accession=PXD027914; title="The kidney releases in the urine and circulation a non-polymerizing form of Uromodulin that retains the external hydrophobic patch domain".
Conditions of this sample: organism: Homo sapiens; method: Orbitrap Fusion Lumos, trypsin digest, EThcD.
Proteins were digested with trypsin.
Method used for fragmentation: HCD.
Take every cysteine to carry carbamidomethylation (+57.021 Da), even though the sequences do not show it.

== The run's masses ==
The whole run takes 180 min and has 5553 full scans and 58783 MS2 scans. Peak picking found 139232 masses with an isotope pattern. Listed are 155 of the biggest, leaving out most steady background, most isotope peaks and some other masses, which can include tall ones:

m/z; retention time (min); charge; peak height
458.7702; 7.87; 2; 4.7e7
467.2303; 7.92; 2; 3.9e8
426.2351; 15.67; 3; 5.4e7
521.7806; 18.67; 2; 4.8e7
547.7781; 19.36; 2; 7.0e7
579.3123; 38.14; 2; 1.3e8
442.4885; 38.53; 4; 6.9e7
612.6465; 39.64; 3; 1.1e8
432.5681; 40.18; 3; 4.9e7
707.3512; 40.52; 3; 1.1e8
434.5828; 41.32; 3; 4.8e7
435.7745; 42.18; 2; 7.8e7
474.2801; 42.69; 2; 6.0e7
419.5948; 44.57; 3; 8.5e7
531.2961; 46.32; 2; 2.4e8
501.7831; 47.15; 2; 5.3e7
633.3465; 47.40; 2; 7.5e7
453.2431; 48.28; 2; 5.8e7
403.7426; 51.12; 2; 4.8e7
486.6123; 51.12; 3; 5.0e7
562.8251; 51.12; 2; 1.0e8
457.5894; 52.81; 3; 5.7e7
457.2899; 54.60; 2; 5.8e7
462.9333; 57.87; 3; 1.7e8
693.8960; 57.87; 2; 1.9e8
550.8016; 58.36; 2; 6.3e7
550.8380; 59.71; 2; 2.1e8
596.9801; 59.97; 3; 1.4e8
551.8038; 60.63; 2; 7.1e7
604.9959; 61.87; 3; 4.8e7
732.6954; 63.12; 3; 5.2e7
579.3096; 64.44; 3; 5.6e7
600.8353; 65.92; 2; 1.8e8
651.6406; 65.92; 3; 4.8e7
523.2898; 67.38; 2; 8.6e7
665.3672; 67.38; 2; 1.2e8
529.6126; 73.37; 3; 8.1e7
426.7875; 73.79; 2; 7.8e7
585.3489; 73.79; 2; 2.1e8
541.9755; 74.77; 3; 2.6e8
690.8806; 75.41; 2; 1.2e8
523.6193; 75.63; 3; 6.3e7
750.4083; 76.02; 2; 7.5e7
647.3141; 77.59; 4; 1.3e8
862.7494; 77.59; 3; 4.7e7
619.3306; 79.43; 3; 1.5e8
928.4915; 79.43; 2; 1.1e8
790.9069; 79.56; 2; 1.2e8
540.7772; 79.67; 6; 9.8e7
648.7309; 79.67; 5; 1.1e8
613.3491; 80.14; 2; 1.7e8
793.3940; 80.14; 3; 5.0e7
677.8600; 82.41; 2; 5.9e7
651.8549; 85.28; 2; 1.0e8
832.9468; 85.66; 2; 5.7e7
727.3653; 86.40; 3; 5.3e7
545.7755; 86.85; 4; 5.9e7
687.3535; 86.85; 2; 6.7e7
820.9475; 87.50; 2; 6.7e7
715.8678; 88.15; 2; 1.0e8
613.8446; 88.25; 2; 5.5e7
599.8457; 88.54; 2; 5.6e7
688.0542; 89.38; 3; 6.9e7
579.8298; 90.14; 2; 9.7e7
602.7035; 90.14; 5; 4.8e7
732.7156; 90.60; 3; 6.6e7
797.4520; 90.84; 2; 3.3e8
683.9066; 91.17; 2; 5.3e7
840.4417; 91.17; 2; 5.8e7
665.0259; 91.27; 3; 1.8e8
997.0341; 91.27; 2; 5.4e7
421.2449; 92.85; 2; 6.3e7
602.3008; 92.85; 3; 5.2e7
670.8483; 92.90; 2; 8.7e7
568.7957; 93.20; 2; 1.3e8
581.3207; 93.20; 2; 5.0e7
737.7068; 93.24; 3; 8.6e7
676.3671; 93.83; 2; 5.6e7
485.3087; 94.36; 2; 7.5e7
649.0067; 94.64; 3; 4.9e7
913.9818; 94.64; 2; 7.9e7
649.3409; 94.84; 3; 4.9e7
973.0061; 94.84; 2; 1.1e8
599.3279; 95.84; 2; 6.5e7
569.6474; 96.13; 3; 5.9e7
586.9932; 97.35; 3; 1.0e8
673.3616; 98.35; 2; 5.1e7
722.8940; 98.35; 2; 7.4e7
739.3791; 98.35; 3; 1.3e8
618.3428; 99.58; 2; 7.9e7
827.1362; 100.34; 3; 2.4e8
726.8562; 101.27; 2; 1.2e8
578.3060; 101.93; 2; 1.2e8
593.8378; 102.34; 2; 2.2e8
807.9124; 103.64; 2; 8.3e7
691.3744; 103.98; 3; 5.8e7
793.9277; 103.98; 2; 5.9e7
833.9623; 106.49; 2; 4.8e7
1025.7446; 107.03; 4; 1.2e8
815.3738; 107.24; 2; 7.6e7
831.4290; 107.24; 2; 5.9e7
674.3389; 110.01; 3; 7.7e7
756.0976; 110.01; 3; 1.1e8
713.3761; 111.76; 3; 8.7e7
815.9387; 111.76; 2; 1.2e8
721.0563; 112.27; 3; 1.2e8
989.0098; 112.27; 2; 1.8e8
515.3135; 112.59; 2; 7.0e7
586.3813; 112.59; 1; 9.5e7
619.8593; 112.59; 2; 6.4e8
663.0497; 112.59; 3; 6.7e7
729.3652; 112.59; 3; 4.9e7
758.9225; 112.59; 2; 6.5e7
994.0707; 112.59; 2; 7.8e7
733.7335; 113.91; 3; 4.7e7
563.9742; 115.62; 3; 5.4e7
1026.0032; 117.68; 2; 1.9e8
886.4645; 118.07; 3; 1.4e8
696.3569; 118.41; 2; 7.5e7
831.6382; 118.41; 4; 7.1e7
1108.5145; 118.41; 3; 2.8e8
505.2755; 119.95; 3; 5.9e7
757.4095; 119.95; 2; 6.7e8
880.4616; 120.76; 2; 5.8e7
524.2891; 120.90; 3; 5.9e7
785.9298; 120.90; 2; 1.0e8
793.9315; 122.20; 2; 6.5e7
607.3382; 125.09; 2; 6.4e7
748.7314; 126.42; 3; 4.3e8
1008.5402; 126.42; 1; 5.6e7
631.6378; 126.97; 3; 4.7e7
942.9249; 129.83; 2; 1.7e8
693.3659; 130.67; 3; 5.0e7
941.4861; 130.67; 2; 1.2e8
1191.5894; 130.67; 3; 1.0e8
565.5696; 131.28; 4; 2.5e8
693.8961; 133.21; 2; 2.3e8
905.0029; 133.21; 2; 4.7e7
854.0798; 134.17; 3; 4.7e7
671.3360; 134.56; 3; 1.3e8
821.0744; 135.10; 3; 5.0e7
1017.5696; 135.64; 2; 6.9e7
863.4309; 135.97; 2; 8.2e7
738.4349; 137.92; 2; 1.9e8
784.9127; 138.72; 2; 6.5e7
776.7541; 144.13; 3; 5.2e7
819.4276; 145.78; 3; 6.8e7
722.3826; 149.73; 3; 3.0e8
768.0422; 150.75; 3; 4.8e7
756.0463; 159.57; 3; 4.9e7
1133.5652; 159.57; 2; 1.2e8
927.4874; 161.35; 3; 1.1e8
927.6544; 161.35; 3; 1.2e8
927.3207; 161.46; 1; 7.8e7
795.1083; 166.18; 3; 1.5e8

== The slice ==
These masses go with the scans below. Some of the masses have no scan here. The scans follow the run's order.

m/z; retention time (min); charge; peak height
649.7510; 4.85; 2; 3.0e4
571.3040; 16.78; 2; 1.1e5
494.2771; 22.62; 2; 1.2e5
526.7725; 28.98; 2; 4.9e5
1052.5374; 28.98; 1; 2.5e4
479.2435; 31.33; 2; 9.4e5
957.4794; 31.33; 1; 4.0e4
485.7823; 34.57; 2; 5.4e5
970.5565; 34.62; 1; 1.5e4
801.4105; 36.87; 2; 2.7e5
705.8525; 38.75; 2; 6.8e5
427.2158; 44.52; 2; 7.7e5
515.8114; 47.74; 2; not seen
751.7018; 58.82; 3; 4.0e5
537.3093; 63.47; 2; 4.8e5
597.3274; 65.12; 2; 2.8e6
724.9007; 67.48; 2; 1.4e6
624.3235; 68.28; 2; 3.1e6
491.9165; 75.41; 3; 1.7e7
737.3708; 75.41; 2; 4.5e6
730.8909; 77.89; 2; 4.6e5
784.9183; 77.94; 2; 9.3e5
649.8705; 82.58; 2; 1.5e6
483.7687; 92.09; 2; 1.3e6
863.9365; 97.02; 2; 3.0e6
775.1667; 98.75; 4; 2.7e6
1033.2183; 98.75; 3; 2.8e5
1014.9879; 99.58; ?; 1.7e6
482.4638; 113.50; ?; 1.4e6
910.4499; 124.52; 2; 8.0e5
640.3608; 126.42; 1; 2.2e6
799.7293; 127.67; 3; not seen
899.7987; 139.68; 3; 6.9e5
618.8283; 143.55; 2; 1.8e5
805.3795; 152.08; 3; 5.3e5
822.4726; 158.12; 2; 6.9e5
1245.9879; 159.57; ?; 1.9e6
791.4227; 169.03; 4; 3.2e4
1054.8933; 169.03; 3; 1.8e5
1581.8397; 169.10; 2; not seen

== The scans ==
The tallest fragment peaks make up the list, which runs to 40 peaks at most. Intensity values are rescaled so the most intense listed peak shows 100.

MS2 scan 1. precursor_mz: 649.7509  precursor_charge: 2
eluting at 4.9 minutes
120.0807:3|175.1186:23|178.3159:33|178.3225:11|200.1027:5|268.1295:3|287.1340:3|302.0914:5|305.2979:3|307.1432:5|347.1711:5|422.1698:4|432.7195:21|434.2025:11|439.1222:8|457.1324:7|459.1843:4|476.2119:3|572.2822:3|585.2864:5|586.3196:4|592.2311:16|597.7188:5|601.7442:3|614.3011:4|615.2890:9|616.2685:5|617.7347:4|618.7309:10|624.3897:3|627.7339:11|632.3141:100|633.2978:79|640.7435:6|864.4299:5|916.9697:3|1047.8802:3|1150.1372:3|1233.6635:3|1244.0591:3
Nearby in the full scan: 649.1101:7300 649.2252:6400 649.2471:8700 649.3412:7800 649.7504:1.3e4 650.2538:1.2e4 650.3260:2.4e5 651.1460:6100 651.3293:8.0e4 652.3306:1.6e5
Labelled peaks: none
Assignment: unknown

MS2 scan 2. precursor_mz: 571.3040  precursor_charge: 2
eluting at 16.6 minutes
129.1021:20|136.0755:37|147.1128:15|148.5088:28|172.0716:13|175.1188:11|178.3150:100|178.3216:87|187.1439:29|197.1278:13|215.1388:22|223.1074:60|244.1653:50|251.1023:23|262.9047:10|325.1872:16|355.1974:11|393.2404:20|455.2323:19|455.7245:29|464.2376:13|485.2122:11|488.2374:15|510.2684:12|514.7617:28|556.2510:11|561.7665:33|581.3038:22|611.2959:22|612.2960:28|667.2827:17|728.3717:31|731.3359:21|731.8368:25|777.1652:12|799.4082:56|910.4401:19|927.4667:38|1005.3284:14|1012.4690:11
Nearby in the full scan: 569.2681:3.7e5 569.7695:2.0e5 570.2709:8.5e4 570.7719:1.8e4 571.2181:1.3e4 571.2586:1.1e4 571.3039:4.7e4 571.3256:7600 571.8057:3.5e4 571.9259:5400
Labelled peaks: [(129.1021, "y1-H2O"), (147.1128, "y1"), (187.1439, "a2"), (197.1278, "b2-H2O"), (215.1388, "b2"), (244.1653, "y2"), (325.1872, "b3-H2O"), (355.1974, "y3-H2O"), (455.2323, "y8-H2O++"), (455.7245, "y8-NH3++"), (464.2376, "y8++"), (485.2122, "int. FAHE"), (510.2684, "y4"), (514.7617, "y9++"), (581.3038, "y5"), (728.3717, "y6"), (799.4082, "y7"), (910.4401, "y8-NH3"), (927.4667, "y8")]
Assignment: LTQAFAHEPK, probability 0.99

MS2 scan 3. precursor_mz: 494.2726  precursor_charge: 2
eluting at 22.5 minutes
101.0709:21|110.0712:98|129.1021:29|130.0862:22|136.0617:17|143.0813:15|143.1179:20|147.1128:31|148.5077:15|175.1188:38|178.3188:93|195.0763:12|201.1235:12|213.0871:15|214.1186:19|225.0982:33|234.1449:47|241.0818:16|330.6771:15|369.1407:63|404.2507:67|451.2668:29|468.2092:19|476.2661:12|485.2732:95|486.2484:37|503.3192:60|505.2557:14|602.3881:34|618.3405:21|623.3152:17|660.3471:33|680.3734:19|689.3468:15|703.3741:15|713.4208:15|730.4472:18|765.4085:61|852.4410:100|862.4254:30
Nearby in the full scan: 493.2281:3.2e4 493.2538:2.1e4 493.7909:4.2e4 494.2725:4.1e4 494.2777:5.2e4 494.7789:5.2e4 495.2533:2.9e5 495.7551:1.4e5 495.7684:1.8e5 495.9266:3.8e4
Labelled peaks: [(101.0709, "a1"), (129.1021, "y1-H2O"), (130.0862, "y1-NH3"), (147.1128, "y1"), (234.1449, "y2"), (241.0818, "b2-NH3"), (369.1407, "b3-NH3"), (404.2507, "y4"), (468.2092, "b4-NH3"), (485.2732, "p-H2O++"), (503.3192, "y5"), (602.3881, "y6"), (623.3152, "b6-H2O"), (713.4208, "y7-NH3"), (730.4472, "y7")]
Assignment: QEQVVGLSK, probability 0.90

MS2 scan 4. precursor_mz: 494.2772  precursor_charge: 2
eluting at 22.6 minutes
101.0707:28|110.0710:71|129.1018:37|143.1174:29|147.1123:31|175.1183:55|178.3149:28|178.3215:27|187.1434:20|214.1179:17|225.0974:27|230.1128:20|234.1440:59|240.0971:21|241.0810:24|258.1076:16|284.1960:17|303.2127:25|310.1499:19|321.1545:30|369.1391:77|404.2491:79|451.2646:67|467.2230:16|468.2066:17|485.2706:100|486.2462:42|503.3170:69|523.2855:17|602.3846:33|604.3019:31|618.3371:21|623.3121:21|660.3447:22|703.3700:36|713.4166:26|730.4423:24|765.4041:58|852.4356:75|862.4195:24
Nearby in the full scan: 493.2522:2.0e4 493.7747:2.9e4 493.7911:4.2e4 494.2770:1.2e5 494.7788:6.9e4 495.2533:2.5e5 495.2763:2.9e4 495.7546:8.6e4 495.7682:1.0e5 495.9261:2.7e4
The same precursor as scan 3 and at about the same time. Recurring here: scan 3's y1, y2, y4, y5, y6 and y7.
Labelled peaks: [(101.0707, "a1"), (129.1018, "y1-H2O"), (147.1123, "y1"), (230.1128, "a2"), (234.1440, "y2"), (240.0971, "b2-H2O"), (241.0810, "b2-NH3"), (258.1076, "b2"), (369.1391, "b3-NH3"), (404.2491, "y4"), (467.2230, "b4-H2O"), (468.2066, "b4-NH3"), (485.2706, "p-H2O++"), (503.3170, "y5"), (602.3846, "y6"), (623.3121, "b6-H2O"), (713.4166, "y7-NH3"), (730.4423, "y7")]
Assignment: QEQVVGLSK, probability 0.99

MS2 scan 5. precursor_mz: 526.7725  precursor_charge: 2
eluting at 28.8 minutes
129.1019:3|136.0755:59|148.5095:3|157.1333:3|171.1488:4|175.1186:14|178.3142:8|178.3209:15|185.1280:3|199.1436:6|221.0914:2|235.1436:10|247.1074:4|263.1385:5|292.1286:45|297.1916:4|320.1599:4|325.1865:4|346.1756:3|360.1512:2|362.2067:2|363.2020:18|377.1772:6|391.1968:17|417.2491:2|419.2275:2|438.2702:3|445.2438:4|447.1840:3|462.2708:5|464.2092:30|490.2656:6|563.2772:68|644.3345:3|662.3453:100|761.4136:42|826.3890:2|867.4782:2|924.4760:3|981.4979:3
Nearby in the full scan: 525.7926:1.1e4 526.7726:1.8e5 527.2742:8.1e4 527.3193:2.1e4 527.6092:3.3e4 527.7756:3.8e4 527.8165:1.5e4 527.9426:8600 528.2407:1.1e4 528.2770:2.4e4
Labelled peaks: [(136.0755, "immonium Y"), (171.1488, "int. VV-CO"), (175.1186, "y1"), (199.1436, "int. VV"), (221.0914, "int. GY"), (235.1436, "int. YV-CO"), (263.1385, "int. YV"), (292.1286, "b3"), (320.1599, "int. GYV"), (360.1512, "y3-NH3"), (362.2067, "int. YVV"), (363.2020, "a4"), (377.1772, "y3"), (391.1968, "b4"), (419.2275, "int. GYVV"), (447.1840, "y4-NH3"), (462.2708, "a5"), (464.2092, "y4"), (490.2656, "b5"), (563.2772, "y5"), (644.3345, "y6-H2O"), (662.3453, "y6"), (761.4136, "y7"), (924.4760, "y8"), (981.4979, "y9")]
Assignment: AGYVVVSSDR, probability 0.99

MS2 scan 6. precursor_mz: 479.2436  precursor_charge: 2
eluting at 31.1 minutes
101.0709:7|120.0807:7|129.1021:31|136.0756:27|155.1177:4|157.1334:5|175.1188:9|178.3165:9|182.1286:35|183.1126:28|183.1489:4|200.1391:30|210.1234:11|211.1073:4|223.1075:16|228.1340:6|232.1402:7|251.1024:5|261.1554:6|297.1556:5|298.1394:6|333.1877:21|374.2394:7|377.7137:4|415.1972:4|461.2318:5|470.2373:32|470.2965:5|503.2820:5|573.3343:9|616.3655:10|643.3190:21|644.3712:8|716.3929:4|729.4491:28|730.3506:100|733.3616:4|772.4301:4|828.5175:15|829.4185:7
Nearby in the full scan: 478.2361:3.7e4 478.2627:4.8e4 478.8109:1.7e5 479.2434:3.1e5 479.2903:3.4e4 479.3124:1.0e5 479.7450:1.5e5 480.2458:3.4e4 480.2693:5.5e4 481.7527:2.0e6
Labelled peaks: [(101.0709, "a1"), (120.0807, "immonium F"), (136.0756, "immonium Y"), (175.1188, "y1"), (200.1391, "a2"), (210.1234, "b2-H2O"), (211.1073, "b2-NH3"), (223.1075, "int. SY-CO"), (228.1340, "b2"), (232.1402, "y2"), (251.1024, "int. SY"), (297.1556, "b3-H2O"), (298.1394, "b3-NH3"), (333.1877, "y3"), (470.2373, "p-H2O++"), (643.3190, "y5"), (730.3506, "y6"), (829.4185, "y7")]
Assignment: QVSYFTGR, probability 0.99

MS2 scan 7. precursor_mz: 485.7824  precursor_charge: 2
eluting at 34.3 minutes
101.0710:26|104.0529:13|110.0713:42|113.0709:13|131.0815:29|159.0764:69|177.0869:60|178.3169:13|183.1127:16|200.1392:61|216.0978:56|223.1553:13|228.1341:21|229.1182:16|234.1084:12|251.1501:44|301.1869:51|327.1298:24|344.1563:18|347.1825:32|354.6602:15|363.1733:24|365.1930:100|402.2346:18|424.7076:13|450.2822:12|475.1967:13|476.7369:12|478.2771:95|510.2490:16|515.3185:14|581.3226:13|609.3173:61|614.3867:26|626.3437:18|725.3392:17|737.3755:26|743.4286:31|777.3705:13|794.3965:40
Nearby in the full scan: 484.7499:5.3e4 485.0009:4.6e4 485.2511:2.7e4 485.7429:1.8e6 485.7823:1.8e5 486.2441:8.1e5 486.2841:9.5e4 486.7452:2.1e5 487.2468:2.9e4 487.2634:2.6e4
Labelled peaks: [(101.0710, "a2"), (200.1392, "a3"), (228.1341, "b3"), (301.1869, "y3"), (402.2346, "y4"), (515.3185, "y5"), (614.3867, "y6"), (743.4286, "y7")]
Assignment: GAVEVITPGK, probability 0.99

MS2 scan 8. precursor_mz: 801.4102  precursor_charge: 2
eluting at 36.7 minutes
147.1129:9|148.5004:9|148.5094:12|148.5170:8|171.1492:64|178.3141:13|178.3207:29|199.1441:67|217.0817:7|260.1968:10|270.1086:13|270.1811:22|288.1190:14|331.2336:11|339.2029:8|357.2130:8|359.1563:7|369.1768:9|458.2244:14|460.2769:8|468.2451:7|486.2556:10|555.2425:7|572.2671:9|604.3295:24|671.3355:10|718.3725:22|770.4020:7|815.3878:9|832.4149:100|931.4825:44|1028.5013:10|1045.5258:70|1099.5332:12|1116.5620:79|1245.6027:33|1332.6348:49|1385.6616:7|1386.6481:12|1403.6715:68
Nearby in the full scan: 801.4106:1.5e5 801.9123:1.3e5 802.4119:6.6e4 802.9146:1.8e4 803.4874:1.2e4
Labelled peaks: [(147.1129, "y1"), (171.1492, "a2"), (199.1441, "b2"), (217.0817, "int. SE"), (260.1968, "y2"), (270.1086, "int. ASE-H2O"), (270.1811, "b3"), (288.1190, "int. ASE"), (331.2336, "y3"), (339.2029, "b4-H2O"), (357.2130, "b4"), (359.1563, "int. ASEA"), (460.2769, "y4"), (468.2451, "b5-H2O"), (486.2556, "b5"), (604.3295, "y6"), (671.3355, "b7"), (718.3725, "y7"), (770.4020, "b8"), (815.3878, "y8-NH3"), (832.4149, "y8"), (931.4825, "y9"), (1028.5013, "y10-NH3"), (1045.5258, "y10"), (1099.5332, "y11-NH3"), (1116.5620, "y11"), (1245.6027, "y12"), (1332.6348, "y13"), (1385.6616, "y14-H2O"), (1386.6481, "y14-NH3"), (1403.6715, "y14")]
Assignment: VVASEANVNNGSEALK, probability 0.99

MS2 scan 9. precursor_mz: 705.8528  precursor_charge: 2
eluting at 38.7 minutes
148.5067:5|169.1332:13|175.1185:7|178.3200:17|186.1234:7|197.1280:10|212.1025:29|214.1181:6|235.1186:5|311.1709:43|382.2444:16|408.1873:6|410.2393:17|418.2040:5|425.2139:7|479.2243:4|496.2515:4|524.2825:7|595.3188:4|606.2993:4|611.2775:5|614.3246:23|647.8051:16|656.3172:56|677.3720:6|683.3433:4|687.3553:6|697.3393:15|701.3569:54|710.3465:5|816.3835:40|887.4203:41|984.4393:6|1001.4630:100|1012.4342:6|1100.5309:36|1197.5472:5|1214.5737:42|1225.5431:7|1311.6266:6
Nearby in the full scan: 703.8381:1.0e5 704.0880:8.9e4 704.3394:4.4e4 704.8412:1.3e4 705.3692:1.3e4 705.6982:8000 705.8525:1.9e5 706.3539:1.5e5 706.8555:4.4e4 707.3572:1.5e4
Labelled peaks: [(169.1332, "a2"), (175.1185, "y1"), (186.1234, "int. NV-CO"), (197.1280, "b2"), (212.1025, "int. PN"), (214.1181, "int. NV"), (311.1709, "b3"), (382.2444, "a4"), (410.2393, "b4"), (418.2040, "y3"), (425.2139, "int. PNVN"), (496.2515, "int. PNVNA"), (524.2825, "b5"), (595.3188, "b6"), (611.2775, "int. PNVNAD"), (614.3246, "y5"), (647.8051, "y12-NH3++"), (656.3172, "y12++"), (683.3433, "y6-H2O"), (697.3393, "p-NH3++"), (701.3569, "y6"), (710.3465, "b7"), (816.3835, "y7"), (887.4203, "y8"), (984.4393, "y9-NH3"), (1001.4630, "y9"), (1100.5309, "y10"), (1197.5472, "y11-NH3"), (1214.5737, "y11"), (1311.6266, "y12")]
Assignment: VPNVNADSPVNER, probability 0.99

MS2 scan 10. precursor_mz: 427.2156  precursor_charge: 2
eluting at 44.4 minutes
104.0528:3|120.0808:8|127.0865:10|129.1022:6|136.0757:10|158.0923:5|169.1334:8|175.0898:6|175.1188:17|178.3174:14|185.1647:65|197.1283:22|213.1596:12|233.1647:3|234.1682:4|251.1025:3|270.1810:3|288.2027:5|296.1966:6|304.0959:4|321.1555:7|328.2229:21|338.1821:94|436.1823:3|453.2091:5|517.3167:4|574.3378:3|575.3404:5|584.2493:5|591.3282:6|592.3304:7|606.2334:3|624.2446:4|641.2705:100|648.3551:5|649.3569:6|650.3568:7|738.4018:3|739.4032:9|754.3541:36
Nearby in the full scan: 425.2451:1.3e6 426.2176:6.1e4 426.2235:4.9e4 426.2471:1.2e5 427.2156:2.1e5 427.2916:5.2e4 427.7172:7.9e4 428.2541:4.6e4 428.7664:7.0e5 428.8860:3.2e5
Labelled peaks: [(104.0528, "immonium M"), (136.0757, "immonium Y"), (158.0923, "y1-NH3"), (175.1188, "y1"), (185.1647, "a2"), (213.1596, "b2"), (270.1810, "b3"), (304.0959, "int. GMD"), (321.1555, "y2-NH3"), (338.1821, "y2"), (436.1823, "y3-NH3"), (453.2091, "y3"), (584.2493, "y4"), (624.2446, "y5-NH3"), (641.2705, "y5"), (754.3541, "y6")]
Assignment: VLGMDYR, probability 0.99

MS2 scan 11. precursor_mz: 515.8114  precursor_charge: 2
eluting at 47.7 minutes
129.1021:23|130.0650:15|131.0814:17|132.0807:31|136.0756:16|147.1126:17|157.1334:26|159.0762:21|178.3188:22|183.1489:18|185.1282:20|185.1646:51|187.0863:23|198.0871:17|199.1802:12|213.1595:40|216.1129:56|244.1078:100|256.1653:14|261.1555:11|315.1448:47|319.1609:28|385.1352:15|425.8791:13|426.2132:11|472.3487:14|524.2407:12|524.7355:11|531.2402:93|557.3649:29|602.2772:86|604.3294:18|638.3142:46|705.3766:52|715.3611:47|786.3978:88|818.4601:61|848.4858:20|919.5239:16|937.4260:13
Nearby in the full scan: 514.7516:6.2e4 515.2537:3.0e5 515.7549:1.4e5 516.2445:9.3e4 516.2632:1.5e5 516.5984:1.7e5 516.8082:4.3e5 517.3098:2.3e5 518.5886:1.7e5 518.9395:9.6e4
Labelled peaks: [(129.1021, "y1-H2O"), (147.1126, "y1"), (185.1646, "a2"), (213.1595, "b2"), (604.3294, "y6"), (705.3766, "y7"), (818.4601, "y8")]
Assignment: VLITSGELAK, probability 0.85
Looks chimeric with: GWAIAPDGDK (2+), giving b2 244.1078, b3 315.1448, y3 319.1609, y5 531.2402, y6 602.2772, y7 715.3611, y8 786.3978

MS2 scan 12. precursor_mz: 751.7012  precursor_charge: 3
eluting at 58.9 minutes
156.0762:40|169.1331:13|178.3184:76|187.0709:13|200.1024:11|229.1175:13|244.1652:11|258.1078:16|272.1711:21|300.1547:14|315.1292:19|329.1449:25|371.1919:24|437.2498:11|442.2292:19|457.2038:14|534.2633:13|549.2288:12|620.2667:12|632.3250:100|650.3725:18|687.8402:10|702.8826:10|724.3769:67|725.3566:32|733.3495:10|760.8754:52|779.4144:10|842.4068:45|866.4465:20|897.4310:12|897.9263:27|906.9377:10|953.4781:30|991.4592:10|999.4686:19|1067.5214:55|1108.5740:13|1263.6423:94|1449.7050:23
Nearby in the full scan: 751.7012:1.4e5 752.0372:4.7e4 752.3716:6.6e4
Labelled peaks: [(156.0762, "y1"), (187.0709, "int. DA"), (200.1024, "int. AQ"), (229.1175, "int. ID"), (258.1078, "int. AGE"), (300.1547, "int. AID"), (315.1292, "int. DAQ"), (371.1919, "b4"), (437.2498, "y4"), (442.2292, "b5"), (534.2633, "y10++"), (632.3250, "y12++"), (650.3725, "y6"), (687.8402, "y13-H2O++"), (725.3566, "y14++"), (733.3495, "b7"), (760.8754, "y15++"), (779.4144, "y7"), (842.4068, "y16++"), (866.4465, "y8"), (897.4310, "y17-H2O++"), (897.9263, "y17-NH3++"), (953.4781, "y9"), (999.4686, "y19++"), (1067.5214, "y10"), (1263.6423, "y12"), (1449.7050, "y14")]
Assignment: AAIDAQYAGEPVNSSEGRPALH, probability 0.99

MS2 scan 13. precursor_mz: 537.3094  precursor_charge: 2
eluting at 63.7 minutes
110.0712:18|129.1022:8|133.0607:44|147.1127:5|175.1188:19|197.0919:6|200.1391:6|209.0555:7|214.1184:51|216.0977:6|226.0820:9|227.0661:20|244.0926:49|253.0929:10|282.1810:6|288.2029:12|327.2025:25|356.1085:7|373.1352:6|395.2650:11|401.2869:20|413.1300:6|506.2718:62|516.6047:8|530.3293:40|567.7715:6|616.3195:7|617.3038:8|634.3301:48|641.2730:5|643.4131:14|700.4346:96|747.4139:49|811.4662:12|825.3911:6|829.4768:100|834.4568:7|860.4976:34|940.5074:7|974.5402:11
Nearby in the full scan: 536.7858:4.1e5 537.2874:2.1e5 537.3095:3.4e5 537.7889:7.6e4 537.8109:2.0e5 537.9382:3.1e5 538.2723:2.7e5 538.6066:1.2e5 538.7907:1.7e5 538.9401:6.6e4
Labelled peaks: [(175.1188, "y1"), (197.0919, "b2-NH3"), (214.1184, "b2"), (327.2025, "b3"), (506.2718, "y4"), (617.3038, "y5-NH3"), (634.3301, "y5"), (747.4139, "y6"), (860.4976, "y7"), (974.5402, "y8")]
Assignment: VNLLQPYAR, probability 0.99
Looks chimeric with: DQEGLEIIR (2+), giving b2 244.0926, y2 288.2029, b3 373.1352, y3 401.2869, y4 530.3293, y5 643.4131, y6 700.4346, y7 829.4768

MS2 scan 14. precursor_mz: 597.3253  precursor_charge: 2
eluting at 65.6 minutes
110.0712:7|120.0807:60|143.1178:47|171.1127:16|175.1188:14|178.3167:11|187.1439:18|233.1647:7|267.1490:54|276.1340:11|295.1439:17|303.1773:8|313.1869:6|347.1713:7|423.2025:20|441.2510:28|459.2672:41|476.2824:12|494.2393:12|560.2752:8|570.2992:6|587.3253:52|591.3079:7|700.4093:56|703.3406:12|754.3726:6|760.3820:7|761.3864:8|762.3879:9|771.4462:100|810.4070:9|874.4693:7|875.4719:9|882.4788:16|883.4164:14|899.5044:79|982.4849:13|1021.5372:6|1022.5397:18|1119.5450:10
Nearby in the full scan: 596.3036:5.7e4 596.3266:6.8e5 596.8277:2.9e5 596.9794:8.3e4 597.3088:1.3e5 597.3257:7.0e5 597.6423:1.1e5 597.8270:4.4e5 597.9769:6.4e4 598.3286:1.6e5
Labelled peaks: [(120.0807, "immonium F"), (175.1188, "y1"), (267.1490, "a2"), (276.1340, "int. FQ"), (295.1439, "b2"), (303.1773, "y2"), (313.1869, "int. QAL"), (347.1713, "int. FQA"), (423.2025, "b3"), (459.2672, "y4"), (494.2393, "b4"), (570.2992, "y5-NH3"), (587.3253, "y5"), (700.4093, "y6"), (771.4462, "y7"), (882.4788, "y8-NH3"), (899.5044, "y8")]
Assignment: FFQALQGVQR, probability 0.99

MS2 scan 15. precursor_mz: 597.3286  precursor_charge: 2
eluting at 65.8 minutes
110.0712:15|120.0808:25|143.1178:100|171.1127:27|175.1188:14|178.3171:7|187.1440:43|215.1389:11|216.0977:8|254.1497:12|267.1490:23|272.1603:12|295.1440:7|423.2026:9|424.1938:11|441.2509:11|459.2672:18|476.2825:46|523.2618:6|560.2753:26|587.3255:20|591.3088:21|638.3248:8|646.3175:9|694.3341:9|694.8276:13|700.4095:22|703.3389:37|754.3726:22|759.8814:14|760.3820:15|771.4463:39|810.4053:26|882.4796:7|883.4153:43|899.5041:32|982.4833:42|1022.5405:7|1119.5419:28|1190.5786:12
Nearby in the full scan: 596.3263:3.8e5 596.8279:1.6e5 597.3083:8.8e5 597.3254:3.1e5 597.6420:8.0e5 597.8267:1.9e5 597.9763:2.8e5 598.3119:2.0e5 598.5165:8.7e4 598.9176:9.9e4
The same precursor as scan 14 and at about the same time. The peaks in common include that scan's b2, b3, y1, y4, y5, y6, y7 and y8.
Labelled peaks: [(120.0808, "immonium F"), (175.1188, "y1"), (267.1490, "a2"), (295.1440, "b2"), (423.2026, "b3"), (459.2672, "y4"), (587.3255, "y5"), (700.4095, "y6"), (771.4463, "y7"), (882.4796, "y8-NH3"), (899.5041, "y8")]
Assignment: FFQALQGVQR, probability 0.90

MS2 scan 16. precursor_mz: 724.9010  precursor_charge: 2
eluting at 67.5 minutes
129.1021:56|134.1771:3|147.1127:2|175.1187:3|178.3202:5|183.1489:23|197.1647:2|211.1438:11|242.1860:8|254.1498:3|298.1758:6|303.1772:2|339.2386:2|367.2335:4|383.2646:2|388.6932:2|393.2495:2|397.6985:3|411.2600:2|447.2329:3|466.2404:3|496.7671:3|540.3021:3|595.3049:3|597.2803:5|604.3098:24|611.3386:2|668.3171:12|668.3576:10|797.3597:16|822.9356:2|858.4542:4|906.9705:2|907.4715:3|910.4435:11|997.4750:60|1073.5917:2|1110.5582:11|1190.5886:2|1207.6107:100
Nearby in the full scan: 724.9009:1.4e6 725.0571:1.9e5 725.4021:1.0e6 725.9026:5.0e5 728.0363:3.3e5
Labelled peaks: [(175.1187, "y1"), (183.1489, "int. PI-CO"), (211.1438, "int. PI"), (242.1860, "b2"), (298.1758, "int. PIS"), (303.1772, "y2"), (339.2386, "b3"), (411.2600, "int. PISL"), (466.2404, "y3"), (540.3021, "int. PISLE"), (595.3049, "y10-H2O++"), (597.2803, "y4"), (604.3098, "y10++"), (611.3386, "int. PISLEA"), (668.3171, "y5"), (668.3576, "y11++"), (797.3597, "y6"), (910.4435, "y7"), (997.4750, "y8"), (1110.5582, "y9"), (1190.5886, "y10-NH3"), (1207.6107, "y10")]
Assignment: IKPISLEAMYQR, probability 0.98

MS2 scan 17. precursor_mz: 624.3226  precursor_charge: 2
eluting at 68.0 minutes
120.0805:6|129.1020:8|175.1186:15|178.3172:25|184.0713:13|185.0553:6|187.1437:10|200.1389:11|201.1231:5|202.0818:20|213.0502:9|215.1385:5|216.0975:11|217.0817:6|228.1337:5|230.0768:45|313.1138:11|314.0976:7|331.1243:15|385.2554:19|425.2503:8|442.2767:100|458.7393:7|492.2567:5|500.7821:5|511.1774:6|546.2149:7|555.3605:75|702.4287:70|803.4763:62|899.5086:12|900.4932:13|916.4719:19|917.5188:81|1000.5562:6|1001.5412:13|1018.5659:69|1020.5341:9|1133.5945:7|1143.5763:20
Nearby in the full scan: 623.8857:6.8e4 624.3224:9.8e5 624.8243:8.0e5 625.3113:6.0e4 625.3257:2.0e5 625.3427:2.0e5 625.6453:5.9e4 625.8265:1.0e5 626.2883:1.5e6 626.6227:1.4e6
Labelled peaks: [(120.0805, "immonium F"), (175.1186, "y1"), (202.0818, "a2"), (213.0502, "b2-NH3"), (216.0975, "int. TN"), (217.0817, "int. DT"), (230.0768, "b2"), (313.1138, "b3-H2O"), (314.0976, "b3-NH3"), (331.1243, "b3"), (385.2554, "y3"), (425.2503, "y4-NH3"), (442.2767, "y4"), (500.7821, "y9-H2O++"), (546.2149, "b5"), (555.3605, "y5"), (702.4287, "y6"), (803.4763, "y7"), (899.5086, "y8-H2O"), (900.4932, "y8-NH3"), (917.5188, "y8"), (1000.5562, "y9-H2O"), (1001.5412, "y9-NH3"), (1018.5659, "y9"), (1133.5945, "y10")]
Assignment: NDTNTFLGPIR, probability 0.99

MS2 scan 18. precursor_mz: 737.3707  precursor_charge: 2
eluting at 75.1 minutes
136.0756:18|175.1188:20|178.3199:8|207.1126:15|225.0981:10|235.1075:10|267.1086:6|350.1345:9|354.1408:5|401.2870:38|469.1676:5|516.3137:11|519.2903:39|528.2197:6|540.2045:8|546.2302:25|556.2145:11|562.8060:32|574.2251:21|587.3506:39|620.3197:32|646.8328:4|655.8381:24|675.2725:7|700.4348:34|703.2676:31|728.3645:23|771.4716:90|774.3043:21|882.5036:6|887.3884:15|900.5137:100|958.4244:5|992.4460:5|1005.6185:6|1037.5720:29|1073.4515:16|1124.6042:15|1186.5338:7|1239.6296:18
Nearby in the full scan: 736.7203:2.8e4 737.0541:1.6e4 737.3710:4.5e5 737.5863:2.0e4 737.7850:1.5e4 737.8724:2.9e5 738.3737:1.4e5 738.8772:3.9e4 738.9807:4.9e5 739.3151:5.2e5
Labelled peaks: [(136.0756, "immonium Y"), (175.1188, "y1"), (207.1126, "a2"), (225.0981, "int. SH"), (235.1075, "b2"), (267.1086, "int. HE"), (350.1345, "b3"), (354.1408, "int. SHE"), (401.2870, "y3"), (469.1676, "int. DSHE"), (516.3137, "y4"), (519.2903, "y9++"), (528.2197, "b10-H2O++"), (546.2302, "a5"), (556.2145, "b5-H2O"), (562.8060, "y10++"), (574.2251, "b5"), (587.3506, "y5"), (620.3197, "y11++"), (646.8328, "y12-H2O++"), (655.8381, "y12++"), (675.2725, "a6"), (700.4348, "y6"), (703.2676, "b6"), (728.3645, "p-H2O++"), (771.4716, "y7"), (774.3043, "b7"), (882.5036, "y8-H2O"), (887.3884, "b8"), (900.5137, "y8"), (958.4244, "b9"), (1037.5720, "y9"), (1073.4515, "b10"), (1124.6042, "y10"), (1186.5338, "b11"), (1239.6296, "y11")]
Assignment: YADSHEAIADLLR, probability 0.99

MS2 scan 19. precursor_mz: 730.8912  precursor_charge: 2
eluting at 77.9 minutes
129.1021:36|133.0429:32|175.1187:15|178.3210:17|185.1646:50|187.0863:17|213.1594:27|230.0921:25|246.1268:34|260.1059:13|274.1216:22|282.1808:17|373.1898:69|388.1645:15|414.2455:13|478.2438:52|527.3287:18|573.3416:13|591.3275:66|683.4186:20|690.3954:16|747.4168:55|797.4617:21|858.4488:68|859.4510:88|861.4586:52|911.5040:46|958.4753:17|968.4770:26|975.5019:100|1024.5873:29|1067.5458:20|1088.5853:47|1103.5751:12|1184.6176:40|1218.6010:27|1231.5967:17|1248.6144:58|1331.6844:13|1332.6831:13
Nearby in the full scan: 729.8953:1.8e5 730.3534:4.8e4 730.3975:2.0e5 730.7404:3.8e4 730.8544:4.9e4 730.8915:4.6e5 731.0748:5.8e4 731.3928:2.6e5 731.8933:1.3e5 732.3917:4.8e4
Labelled peaks: [(133.0429, "immonium C(cam)"), (175.1187, "y1"), (185.1646, "a2"), (213.1594, "b2"), (246.1268, "int. CL-CO"), (260.1059, "int. VC"), (274.1216, "int. CL"), (373.1898, "b3"), (388.1645, "int. CLN"), (414.2455, "y4-CH4SO"), (478.2438, "y4"), (527.3287, "y5-CH4SO"), (591.3275, "y5"), (683.4186, "y7-CH4SO"), (690.3954, "y6"), (747.4168, "y7"), (797.4617, "y8-CH4SO"), (861.4586, "y8"), (911.5040, "y9-CH4SO"), (958.4753, "y9-NH3"), (975.5019, "y9"), (1024.5873, "y10-CH4SO"), (1088.5853, "y10"), (1184.6176, "y11-CH4SO"), (1231.5967, "y11-NH3"), (1248.6144, "y11")]
Assignment: IVCLNNGVLGM(+15.99)VR, probability 0.99

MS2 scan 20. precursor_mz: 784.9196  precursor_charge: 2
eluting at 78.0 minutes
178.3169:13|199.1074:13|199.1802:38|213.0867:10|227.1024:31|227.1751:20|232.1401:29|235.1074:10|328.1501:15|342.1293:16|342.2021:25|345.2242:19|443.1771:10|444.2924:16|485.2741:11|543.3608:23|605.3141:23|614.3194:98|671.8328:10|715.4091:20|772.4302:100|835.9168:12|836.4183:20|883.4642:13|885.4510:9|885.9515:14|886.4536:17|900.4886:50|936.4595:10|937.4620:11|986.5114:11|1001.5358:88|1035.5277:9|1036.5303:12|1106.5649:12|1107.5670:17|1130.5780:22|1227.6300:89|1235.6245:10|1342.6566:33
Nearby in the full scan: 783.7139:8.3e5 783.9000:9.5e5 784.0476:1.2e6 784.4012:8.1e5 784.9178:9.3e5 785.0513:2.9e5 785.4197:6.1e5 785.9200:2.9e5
Labelled peaks: [(199.1074, "int. PE-CO"), (199.1802, "a2"), (213.0867, "int. DP"), (227.1024, "int. PE"), (227.1751, "b2"), (232.1401, "y2"), (328.1501, "int. PET"), (342.1293, "int. DPE"), (342.2021, "b3"), (345.2242, "y3"), (443.1771, "int. DPET"), (444.2924, "y4"), (543.3608, "y5"), (605.3141, "y12-H2O++"), (614.3194, "y12++"), (671.8328, "y13++"), (715.4091, "y7"), (772.4302, "y8"), (836.4183, "b8-H2O"), (883.4642, "y9-NH3"), (900.4886, "y9"), (1001.5358, "y10"), (1130.5780, "y11"), (1227.6300, "y12"), (1342.6566, "y13")]
Assignment: LLDPETQGGDVVIGR, probability 0.99

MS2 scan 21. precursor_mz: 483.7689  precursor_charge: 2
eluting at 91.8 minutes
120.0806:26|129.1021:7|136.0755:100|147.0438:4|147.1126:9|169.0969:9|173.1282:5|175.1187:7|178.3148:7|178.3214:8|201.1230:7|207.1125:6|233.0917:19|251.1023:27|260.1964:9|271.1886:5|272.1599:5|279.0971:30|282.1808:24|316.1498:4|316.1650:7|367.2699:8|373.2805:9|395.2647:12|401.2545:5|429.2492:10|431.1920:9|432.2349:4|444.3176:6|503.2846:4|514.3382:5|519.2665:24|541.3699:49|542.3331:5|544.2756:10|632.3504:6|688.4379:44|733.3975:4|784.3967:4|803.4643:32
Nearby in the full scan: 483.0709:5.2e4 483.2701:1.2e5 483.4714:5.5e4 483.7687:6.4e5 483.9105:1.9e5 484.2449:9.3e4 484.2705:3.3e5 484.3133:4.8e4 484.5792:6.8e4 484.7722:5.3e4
Labelled peaks: [(120.0806, "immonium F"), (129.1021, "y1-H2O"), (136.0755, "immonium Y"), (147.1126, "y1"), (169.0969, "int. PA"), (251.1023, "a2"), (260.1964, "y2"), (271.1886, "y5++"), (279.0971, "b2"), (282.1808, "int. PAL"), (316.1650, "int. FPA"), (373.2805, "y3"), (395.2647, "int. PALI"), (429.2492, "int. FPAL"), (431.1920, "int. DFPA"), (444.3176, "y4"), (541.3699, "y5"), (688.4379, "y6"), (803.4643, "y7")]
Assignment: YDFPALIK, probability 0.99

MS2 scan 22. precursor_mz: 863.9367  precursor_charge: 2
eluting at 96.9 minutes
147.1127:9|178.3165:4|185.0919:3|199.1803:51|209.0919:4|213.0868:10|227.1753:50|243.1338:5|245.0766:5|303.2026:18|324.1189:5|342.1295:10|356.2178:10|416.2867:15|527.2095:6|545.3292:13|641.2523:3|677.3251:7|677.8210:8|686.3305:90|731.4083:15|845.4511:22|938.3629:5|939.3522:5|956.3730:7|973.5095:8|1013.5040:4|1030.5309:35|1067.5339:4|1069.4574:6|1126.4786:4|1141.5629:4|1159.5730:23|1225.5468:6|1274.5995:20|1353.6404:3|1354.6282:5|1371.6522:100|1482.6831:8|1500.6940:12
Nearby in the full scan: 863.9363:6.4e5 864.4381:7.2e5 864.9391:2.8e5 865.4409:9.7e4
Labelled peaks: [(147.1127, "y1"), (185.0919, "int. PD-CO"), (199.1803, "a2"), (213.0868, "int. PD"), (227.1753, "b2"), (243.1338, "int. LE"), (245.0766, "int. DE"), (303.2026, "y3"), (324.1189, "int. EPD-H2O"), (342.1295, "int. EPD"), (356.2178, "b3"), (416.2867, "y4"), (527.2095, "int. PDEGQ"), (545.3292, "y5"), (641.2523, "int. PDEGQN"), (677.3251, "y12-H2O++"), (677.8210, "y12-NH3++"), (686.3305, "y12++"), (731.4083, "y6"), (845.4511, "y7"), (973.5095, "y8"), (1013.5040, "y9-NH3"), (1030.5309, "y9"), (1141.5629, "y10-H2O"), (1159.5730, "y10"), (1274.5995, "y11"), (1353.6404, "y12-H2O"), (1354.6282, "y12-NH3"), (1371.6522, "y12"), (1482.6831, "y13-H2O"), (1500.6940, "y13")]
Assignment: LLEPDEGQNWELGVK, probability 0.99

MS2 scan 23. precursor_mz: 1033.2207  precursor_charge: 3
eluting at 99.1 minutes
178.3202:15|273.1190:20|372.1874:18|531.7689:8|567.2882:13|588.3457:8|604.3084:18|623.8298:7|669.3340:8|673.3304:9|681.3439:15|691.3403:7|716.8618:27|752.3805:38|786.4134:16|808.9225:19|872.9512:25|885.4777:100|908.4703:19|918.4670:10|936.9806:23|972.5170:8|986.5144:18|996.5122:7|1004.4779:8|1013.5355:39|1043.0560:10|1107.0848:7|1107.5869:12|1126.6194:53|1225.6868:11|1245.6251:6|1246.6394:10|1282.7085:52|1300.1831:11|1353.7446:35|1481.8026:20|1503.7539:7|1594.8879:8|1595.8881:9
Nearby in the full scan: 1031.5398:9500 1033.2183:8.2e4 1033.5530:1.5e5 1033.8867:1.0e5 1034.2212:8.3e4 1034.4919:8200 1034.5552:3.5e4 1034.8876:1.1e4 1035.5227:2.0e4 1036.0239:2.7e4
Labelled peaks: [(273.1190, "b3"), (372.1874, "b4"), (531.7689, "b11++"), (567.2882, "b12++"), (588.3457, "y5"), (623.8298, "b13++"), (681.3439, "b14++"), (716.8618, "b15++"), (752.3805, "b16++"), (808.9225, "b17++"), (872.9512, "b18++"), (885.4777, "y8"), (908.4703, "b19++"), (936.9806, "b20++"), (986.5144, "b21++"), (996.5122, "y9-NH3"), (1013.5355, "y9"), (1043.0560, "b22++"), (1107.0848, "b23++"), (1107.5869, "b23++ isotope"), (1126.6194, "y10"), (1225.6868, "y11"), (1282.7085, "y12"), (1353.7446, "y13"), (1481.8026, "y14"), (1503.7539, "b16"), (1594.8879, "y15"), (1595.8881, "y15 isotope")]
Assignment: SGQVKPAAGEHAIDAALQAGVLQPAEAQTLR, probability 0.99

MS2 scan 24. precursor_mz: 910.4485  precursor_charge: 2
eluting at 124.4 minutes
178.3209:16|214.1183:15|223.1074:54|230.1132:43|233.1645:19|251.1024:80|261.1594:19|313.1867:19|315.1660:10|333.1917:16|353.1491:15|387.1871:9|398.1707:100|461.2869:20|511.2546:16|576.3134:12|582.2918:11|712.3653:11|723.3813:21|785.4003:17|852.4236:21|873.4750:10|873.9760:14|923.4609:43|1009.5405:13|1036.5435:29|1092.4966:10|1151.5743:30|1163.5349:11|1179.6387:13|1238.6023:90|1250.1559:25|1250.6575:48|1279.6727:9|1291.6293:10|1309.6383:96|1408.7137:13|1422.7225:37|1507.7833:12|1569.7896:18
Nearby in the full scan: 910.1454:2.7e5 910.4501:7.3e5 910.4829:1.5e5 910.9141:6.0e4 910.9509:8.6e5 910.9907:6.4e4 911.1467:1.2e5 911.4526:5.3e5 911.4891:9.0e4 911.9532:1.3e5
Labelled peaks: [(223.1074, "a2"), (233.1645, "int. FL-CO"), (251.1024, "b2"), (261.1594, "int. FL"), (333.1917, "y2"), (387.1871, "int. LASD"), (398.1707, "b3"), (461.2869, "y3"), (511.2546, "b4"), (576.3134, "y4"), (582.2918, "b5"), (723.3813, "y5"), (785.4003, "y13++"), (852.4236, "y6"), (923.4609, "y7"), (1036.5435, "y8"), (1151.5743, "y9"), (1238.6023, "y10"), (1291.6293, "y11-H2O"), (1309.6383, "y11"), (1422.7225, "y12"), (1569.7896, "y13")]
Assignment: SYFLASDIAEFDKWK, probability 0.50 / SYFIASDIAEFDKWK, probability 0.50
The sequence fits with Ile and with Leu.

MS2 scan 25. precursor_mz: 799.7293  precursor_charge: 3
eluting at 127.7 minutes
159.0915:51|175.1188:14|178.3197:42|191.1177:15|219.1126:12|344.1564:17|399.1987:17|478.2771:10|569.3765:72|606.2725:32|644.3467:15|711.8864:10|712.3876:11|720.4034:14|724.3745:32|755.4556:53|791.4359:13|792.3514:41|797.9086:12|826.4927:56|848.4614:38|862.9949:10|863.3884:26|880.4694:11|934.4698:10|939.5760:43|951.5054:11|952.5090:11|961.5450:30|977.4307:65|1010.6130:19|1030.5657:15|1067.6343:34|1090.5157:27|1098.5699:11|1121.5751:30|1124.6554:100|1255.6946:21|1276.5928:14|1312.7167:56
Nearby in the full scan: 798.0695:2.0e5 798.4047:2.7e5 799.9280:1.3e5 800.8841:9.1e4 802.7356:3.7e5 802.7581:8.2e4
Labelled peaks: [(159.0915, "immonium W"), (478.2771, "b4"), (606.2725, "y6"), (720.4034, "b6"), (791.4359, "b7"), (792.3514, "y7"), (848.4614, "b8"), (863.3884, "y8"), (961.5450, "b9"), (977.4307, "y9"), (1090.5157, "y10"), (1121.5751, "b10"), (1276.5928, "y11")]
Assignment: VIHQLEAGICWINAWGESDAK, probability 0.99
Looks chimeric with: SAQGMGGALAWPALLR (2+), giving y1 175.1188, b4 344.1564, y5 569.3765, y6 755.4556, y7 826.4927, y8 939.5760, y9 1010.6130, y10 1067.6343, y11 1124.6554, y12 1255.6946, y13 1312.7167

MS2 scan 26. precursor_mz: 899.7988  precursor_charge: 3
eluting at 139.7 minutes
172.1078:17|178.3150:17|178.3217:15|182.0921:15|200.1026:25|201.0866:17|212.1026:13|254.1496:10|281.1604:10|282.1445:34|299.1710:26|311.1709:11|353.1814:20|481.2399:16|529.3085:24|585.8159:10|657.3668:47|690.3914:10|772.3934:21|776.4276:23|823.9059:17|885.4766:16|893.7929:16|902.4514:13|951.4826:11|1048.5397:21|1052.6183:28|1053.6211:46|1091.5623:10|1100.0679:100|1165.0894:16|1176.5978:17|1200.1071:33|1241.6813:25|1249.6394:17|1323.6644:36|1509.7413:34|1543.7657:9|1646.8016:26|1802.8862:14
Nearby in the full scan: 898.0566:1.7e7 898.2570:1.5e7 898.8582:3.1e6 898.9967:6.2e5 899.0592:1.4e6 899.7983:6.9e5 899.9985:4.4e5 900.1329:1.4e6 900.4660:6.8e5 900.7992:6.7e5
Labelled peaks: [(172.1078, "a2"), (182.0921, "b2-H2O"), (200.1026, "b2"), (201.0866, "int. AE"), (281.1604, "b3-H2O"), (282.1445, "b3-NH3"), (299.1710, "b3"), (353.1814, "b4-NH3"), (481.2399, "b5-H2O"), (529.3085, "y5"), (585.8159, "b12-H2O++"), (657.3668, "y6"), (772.3934, "y7"), (823.9059, "y13++"), (885.4766, "y8"), (893.7929, "p-H2O+++"), (951.4826, "y16++"), (1048.5397, "y9"), (1091.5623, "y19-NH3++"), (1100.0679, "y19++"), (1176.5978, "y10"), (1200.1071, "y21++"), (1249.6394, "y22++"), (1323.6644, "y11"), (1509.7413, "y12"), (1646.8016, "y13"), (1802.8862, "y15")]
Assignment: QAVAEPSIVGVHWFQYLDQPVTGR, probability 0.99

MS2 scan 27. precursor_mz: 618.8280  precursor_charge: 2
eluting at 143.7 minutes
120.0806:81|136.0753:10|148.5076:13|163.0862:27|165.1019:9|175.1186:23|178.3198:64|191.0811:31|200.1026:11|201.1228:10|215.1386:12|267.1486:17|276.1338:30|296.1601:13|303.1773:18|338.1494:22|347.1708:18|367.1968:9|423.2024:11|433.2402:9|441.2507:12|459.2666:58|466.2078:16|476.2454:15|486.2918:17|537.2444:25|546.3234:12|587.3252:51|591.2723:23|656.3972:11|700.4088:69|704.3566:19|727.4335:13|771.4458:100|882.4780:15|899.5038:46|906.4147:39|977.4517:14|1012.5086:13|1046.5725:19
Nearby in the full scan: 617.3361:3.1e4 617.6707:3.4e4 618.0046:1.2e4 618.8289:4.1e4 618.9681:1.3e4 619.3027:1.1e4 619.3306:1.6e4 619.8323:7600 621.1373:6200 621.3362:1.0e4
Relative to scan 15, the neutral mass is about 43.00 Da heavier. Shared peaks include scan 15's y1, y4, y5, y6, y7 and y8. Moved by the same mass: scan 15's b2 to 338.1494, b3 to 466.2078.
Labelled peaks: [(120.0806, "immonium F"), (163.0862, "a1"), (175.1186, "y1"), (191.0811, "b1"), (200.1026, "int. QA"), (276.1338, "int. FQ"), (303.1773, "y2"), (338.1494, "b2"), (347.1708, "int. FQA"), (459.2666, "y4"), (466.2078, "b3"), (537.2444, "b4"), (587.3252, "y5"), (700.4088, "y6"), (771.4458, "y7"), (882.4780, "y8-NH3"), (899.5038, "y8"), (1046.5725, "y9")]
Assignment: (+43.01)-FFQALQGVQR, probability 0.90

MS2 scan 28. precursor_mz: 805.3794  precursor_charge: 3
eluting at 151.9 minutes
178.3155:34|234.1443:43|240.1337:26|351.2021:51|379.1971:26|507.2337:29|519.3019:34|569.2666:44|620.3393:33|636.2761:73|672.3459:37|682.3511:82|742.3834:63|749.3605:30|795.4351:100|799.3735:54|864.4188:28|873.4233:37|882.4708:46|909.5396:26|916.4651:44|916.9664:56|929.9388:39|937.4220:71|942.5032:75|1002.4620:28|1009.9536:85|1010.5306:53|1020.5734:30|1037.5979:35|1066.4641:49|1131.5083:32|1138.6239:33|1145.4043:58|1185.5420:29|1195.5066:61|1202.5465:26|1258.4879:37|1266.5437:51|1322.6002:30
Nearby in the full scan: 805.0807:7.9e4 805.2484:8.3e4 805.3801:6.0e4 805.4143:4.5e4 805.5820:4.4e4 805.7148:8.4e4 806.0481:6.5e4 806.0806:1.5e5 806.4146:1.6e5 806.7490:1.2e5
Labelled peaks: [(234.1443, "y2"), (351.2021, "y6-H2O++"), (379.1971, "b4-NH3"), (620.3393, "y5"), (799.3735, "p-H2O+++"), (864.4188, "y14++"), (882.4708, "y7"), (929.9388, "y15++"), (1009.9536, "y16++"), (1010.5306, "y8"), (1138.6239, "y9"), (1145.4043, "b10-H2O"), (1258.4879, "b11-H2O")]
Assignment: QPAVCMDMDDIKQYVSWLSK, probability 0.90

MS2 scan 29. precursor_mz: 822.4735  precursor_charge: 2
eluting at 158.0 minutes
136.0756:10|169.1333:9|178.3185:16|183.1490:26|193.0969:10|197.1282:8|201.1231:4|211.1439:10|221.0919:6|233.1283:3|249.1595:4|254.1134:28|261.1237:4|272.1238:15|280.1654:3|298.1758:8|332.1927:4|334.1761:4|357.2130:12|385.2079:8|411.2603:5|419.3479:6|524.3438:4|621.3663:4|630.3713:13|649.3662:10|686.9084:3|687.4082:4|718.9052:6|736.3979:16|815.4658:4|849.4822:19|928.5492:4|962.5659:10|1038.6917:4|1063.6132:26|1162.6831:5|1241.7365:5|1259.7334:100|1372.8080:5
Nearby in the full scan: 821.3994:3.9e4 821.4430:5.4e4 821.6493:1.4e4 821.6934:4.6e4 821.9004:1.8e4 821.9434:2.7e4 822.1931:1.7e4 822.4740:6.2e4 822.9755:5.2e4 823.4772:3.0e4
Labelled peaks: [(169.1333, "int. PV-CO"), (183.1490, "int. PI-CO"), (197.1282, "int. PV"), (201.1231, "int. VT"), (211.1439, "int. PI"), (254.1134, "b3-H2O"), (272.1238, "b3"), (280.1654, "int. SPI-H2O"), (298.1758, "int. SPI"), (332.1927, "y4"), (357.2130, "a4"), (385.2079, "b4"), (411.2603, "int. IPVT"), (524.3438, "int. PVTIL"), (621.3663, "y13-H2O++"), (630.3713, "y13++"), (649.3662, "y7"), (686.9084, "y14++"), (687.4082, "y14++ isotope"), (736.3979, "y8"), (849.4822, "y9"), (962.5659, "y10"), (1063.6132, "y11"), (1162.6831, "y12"), (1259.7334, "y13"), (1372.8080, "y14")]
Assignment: SSPIPVTILSGFLGAGK, probability 0.99

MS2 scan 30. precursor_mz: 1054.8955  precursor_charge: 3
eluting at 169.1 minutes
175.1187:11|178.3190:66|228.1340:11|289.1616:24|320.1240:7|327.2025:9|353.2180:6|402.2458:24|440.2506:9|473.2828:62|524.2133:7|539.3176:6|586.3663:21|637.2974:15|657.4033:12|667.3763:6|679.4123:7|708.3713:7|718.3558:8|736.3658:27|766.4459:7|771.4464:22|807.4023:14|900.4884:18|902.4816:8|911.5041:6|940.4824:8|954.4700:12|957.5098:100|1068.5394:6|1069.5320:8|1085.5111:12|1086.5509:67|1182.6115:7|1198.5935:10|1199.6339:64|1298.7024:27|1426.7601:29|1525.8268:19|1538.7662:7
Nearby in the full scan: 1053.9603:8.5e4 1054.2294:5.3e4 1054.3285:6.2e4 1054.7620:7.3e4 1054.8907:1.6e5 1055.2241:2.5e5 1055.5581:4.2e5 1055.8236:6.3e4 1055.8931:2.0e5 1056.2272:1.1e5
Labelled peaks: [(175.1187, "y1"), (228.1340, "int. VQ"), (289.1616, "y2"), (320.1240, "int. FGD"), (327.2025, "int. VVQ"), (353.2180, "int. GPVV"), (402.2458, "y3"), (473.2828, "y4"), (524.2133, "b5"), (586.3663, "y5"), (637.2974, "b6"), (657.4033, "y6"), (708.3713, "a7"), (718.3558, "b7-H2O"), (736.3658, "b7"), (771.4464, "y7"), (807.4023, "b8"), (900.4884, "y8"), (940.4824, "y9-NH3"), (954.4700, "b9"), (957.5098, "y9"), (1068.5394, "y10-H2O"), (1069.5320, "y10-NH3"), (1085.5111, "b10"), (1086.5509, "y10"), (1182.6115, "y11-NH3"), (1198.5935, "b11"), (1199.6339, "y11"), (1298.7024, "y12"), (1426.7601, "y13"), (1525.8268, "y14"), (1538.7662, "b15")]
Assignment: GFFGDLVAFMISGPVVVQVLEGENAIALNR, probability 0.99

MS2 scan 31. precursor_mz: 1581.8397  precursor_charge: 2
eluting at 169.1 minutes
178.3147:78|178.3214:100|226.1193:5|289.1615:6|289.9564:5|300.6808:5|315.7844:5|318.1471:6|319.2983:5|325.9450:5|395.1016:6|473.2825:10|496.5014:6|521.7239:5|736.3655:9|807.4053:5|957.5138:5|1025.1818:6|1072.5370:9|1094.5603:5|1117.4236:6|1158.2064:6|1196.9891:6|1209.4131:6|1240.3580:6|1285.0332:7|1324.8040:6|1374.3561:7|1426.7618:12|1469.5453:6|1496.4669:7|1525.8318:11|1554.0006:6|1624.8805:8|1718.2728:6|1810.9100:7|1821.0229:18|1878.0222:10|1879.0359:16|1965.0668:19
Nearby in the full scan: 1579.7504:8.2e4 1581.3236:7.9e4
The same neutral mass as scan 30, at another charge and at about the same time. Shared peaks include scan 30's b7, b8, y2, y4, y9, y13 and y14.
Labelled peaks: [(289.1615, "y2"), (473.2825, "y4"), (736.3655, "b7"), (807.4053, "b8"), (957.5138, "y9"), (1426.7618, "y13"), (1525.8318, "y14"), (1821.0229, "y17"), (1965.0668, "y19")]
Assignment: GFFGDLVAFMISGPVVVQVLEGENAIALNR, probability 0.90

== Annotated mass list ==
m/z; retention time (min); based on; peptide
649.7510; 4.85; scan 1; unlabelled
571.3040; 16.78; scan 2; LTQAFAHEPK
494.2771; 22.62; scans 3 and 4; QEQVVGLSK
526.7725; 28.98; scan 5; AGYVVVSSDR
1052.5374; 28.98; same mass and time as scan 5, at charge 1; AGYVVVSSDR
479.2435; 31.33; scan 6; QVSYFTGR
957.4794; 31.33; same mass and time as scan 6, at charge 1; QVSYFTGR
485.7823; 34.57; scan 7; GAVEVITPGK
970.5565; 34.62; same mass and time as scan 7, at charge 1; GAVEVITPGK
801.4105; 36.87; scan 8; VVASEANVNNGSEALK
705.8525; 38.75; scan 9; VPNVNADSPVNER
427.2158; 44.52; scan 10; VLGMDYR
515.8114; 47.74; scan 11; VLITSGELAK
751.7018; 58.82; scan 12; AAIDAQYAGEPVNSSEGRPALH
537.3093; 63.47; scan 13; VNLLQPYAR
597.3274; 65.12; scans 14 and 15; FFQALQGVQR
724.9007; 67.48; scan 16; IKPISLEAMYQR
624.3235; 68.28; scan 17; NDTNTFLGPIR
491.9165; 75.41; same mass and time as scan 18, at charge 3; YADSHEAIADLLR
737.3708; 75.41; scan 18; YADSHEAIADLLR
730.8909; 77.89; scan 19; IVCLNNGVLGM(+15.99)VR
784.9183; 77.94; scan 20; LLDPETQGGDVVIGR
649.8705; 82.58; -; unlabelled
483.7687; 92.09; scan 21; YDFPALIK
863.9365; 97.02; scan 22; LLEPDEGQNWELGVK
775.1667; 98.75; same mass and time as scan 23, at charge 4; SGQVKPAAGEHAIDAALQAGVLQPAEAQTLR
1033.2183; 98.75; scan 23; SGQVKPAAGEHAIDAALQAGVLQPAEAQTLR
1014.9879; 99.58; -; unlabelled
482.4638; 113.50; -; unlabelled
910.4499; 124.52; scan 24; SYFLASDIAEFDKWK (I or L uncertain)
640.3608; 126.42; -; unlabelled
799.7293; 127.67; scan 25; VIHQLEAGICWINAWGESDAK
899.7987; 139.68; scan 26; QAVAEPSIVGVHWFQYLDQPVTGR
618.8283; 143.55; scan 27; (+43.01)-FFQALQGVQR
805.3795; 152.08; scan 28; QPAVCMDMDDIKQYVSWLSK
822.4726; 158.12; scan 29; SSPIPVTILSGFLGAGK
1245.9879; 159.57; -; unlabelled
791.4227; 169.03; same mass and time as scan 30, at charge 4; GFFGDLVAFMISGPVVVQVLEGENAIALNR
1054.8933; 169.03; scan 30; GFFGDLVAFMISGPVVVQVLEGENAIALNR
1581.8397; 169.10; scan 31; GFFGDLVAFMISGPVVVQVLEGENAIALNR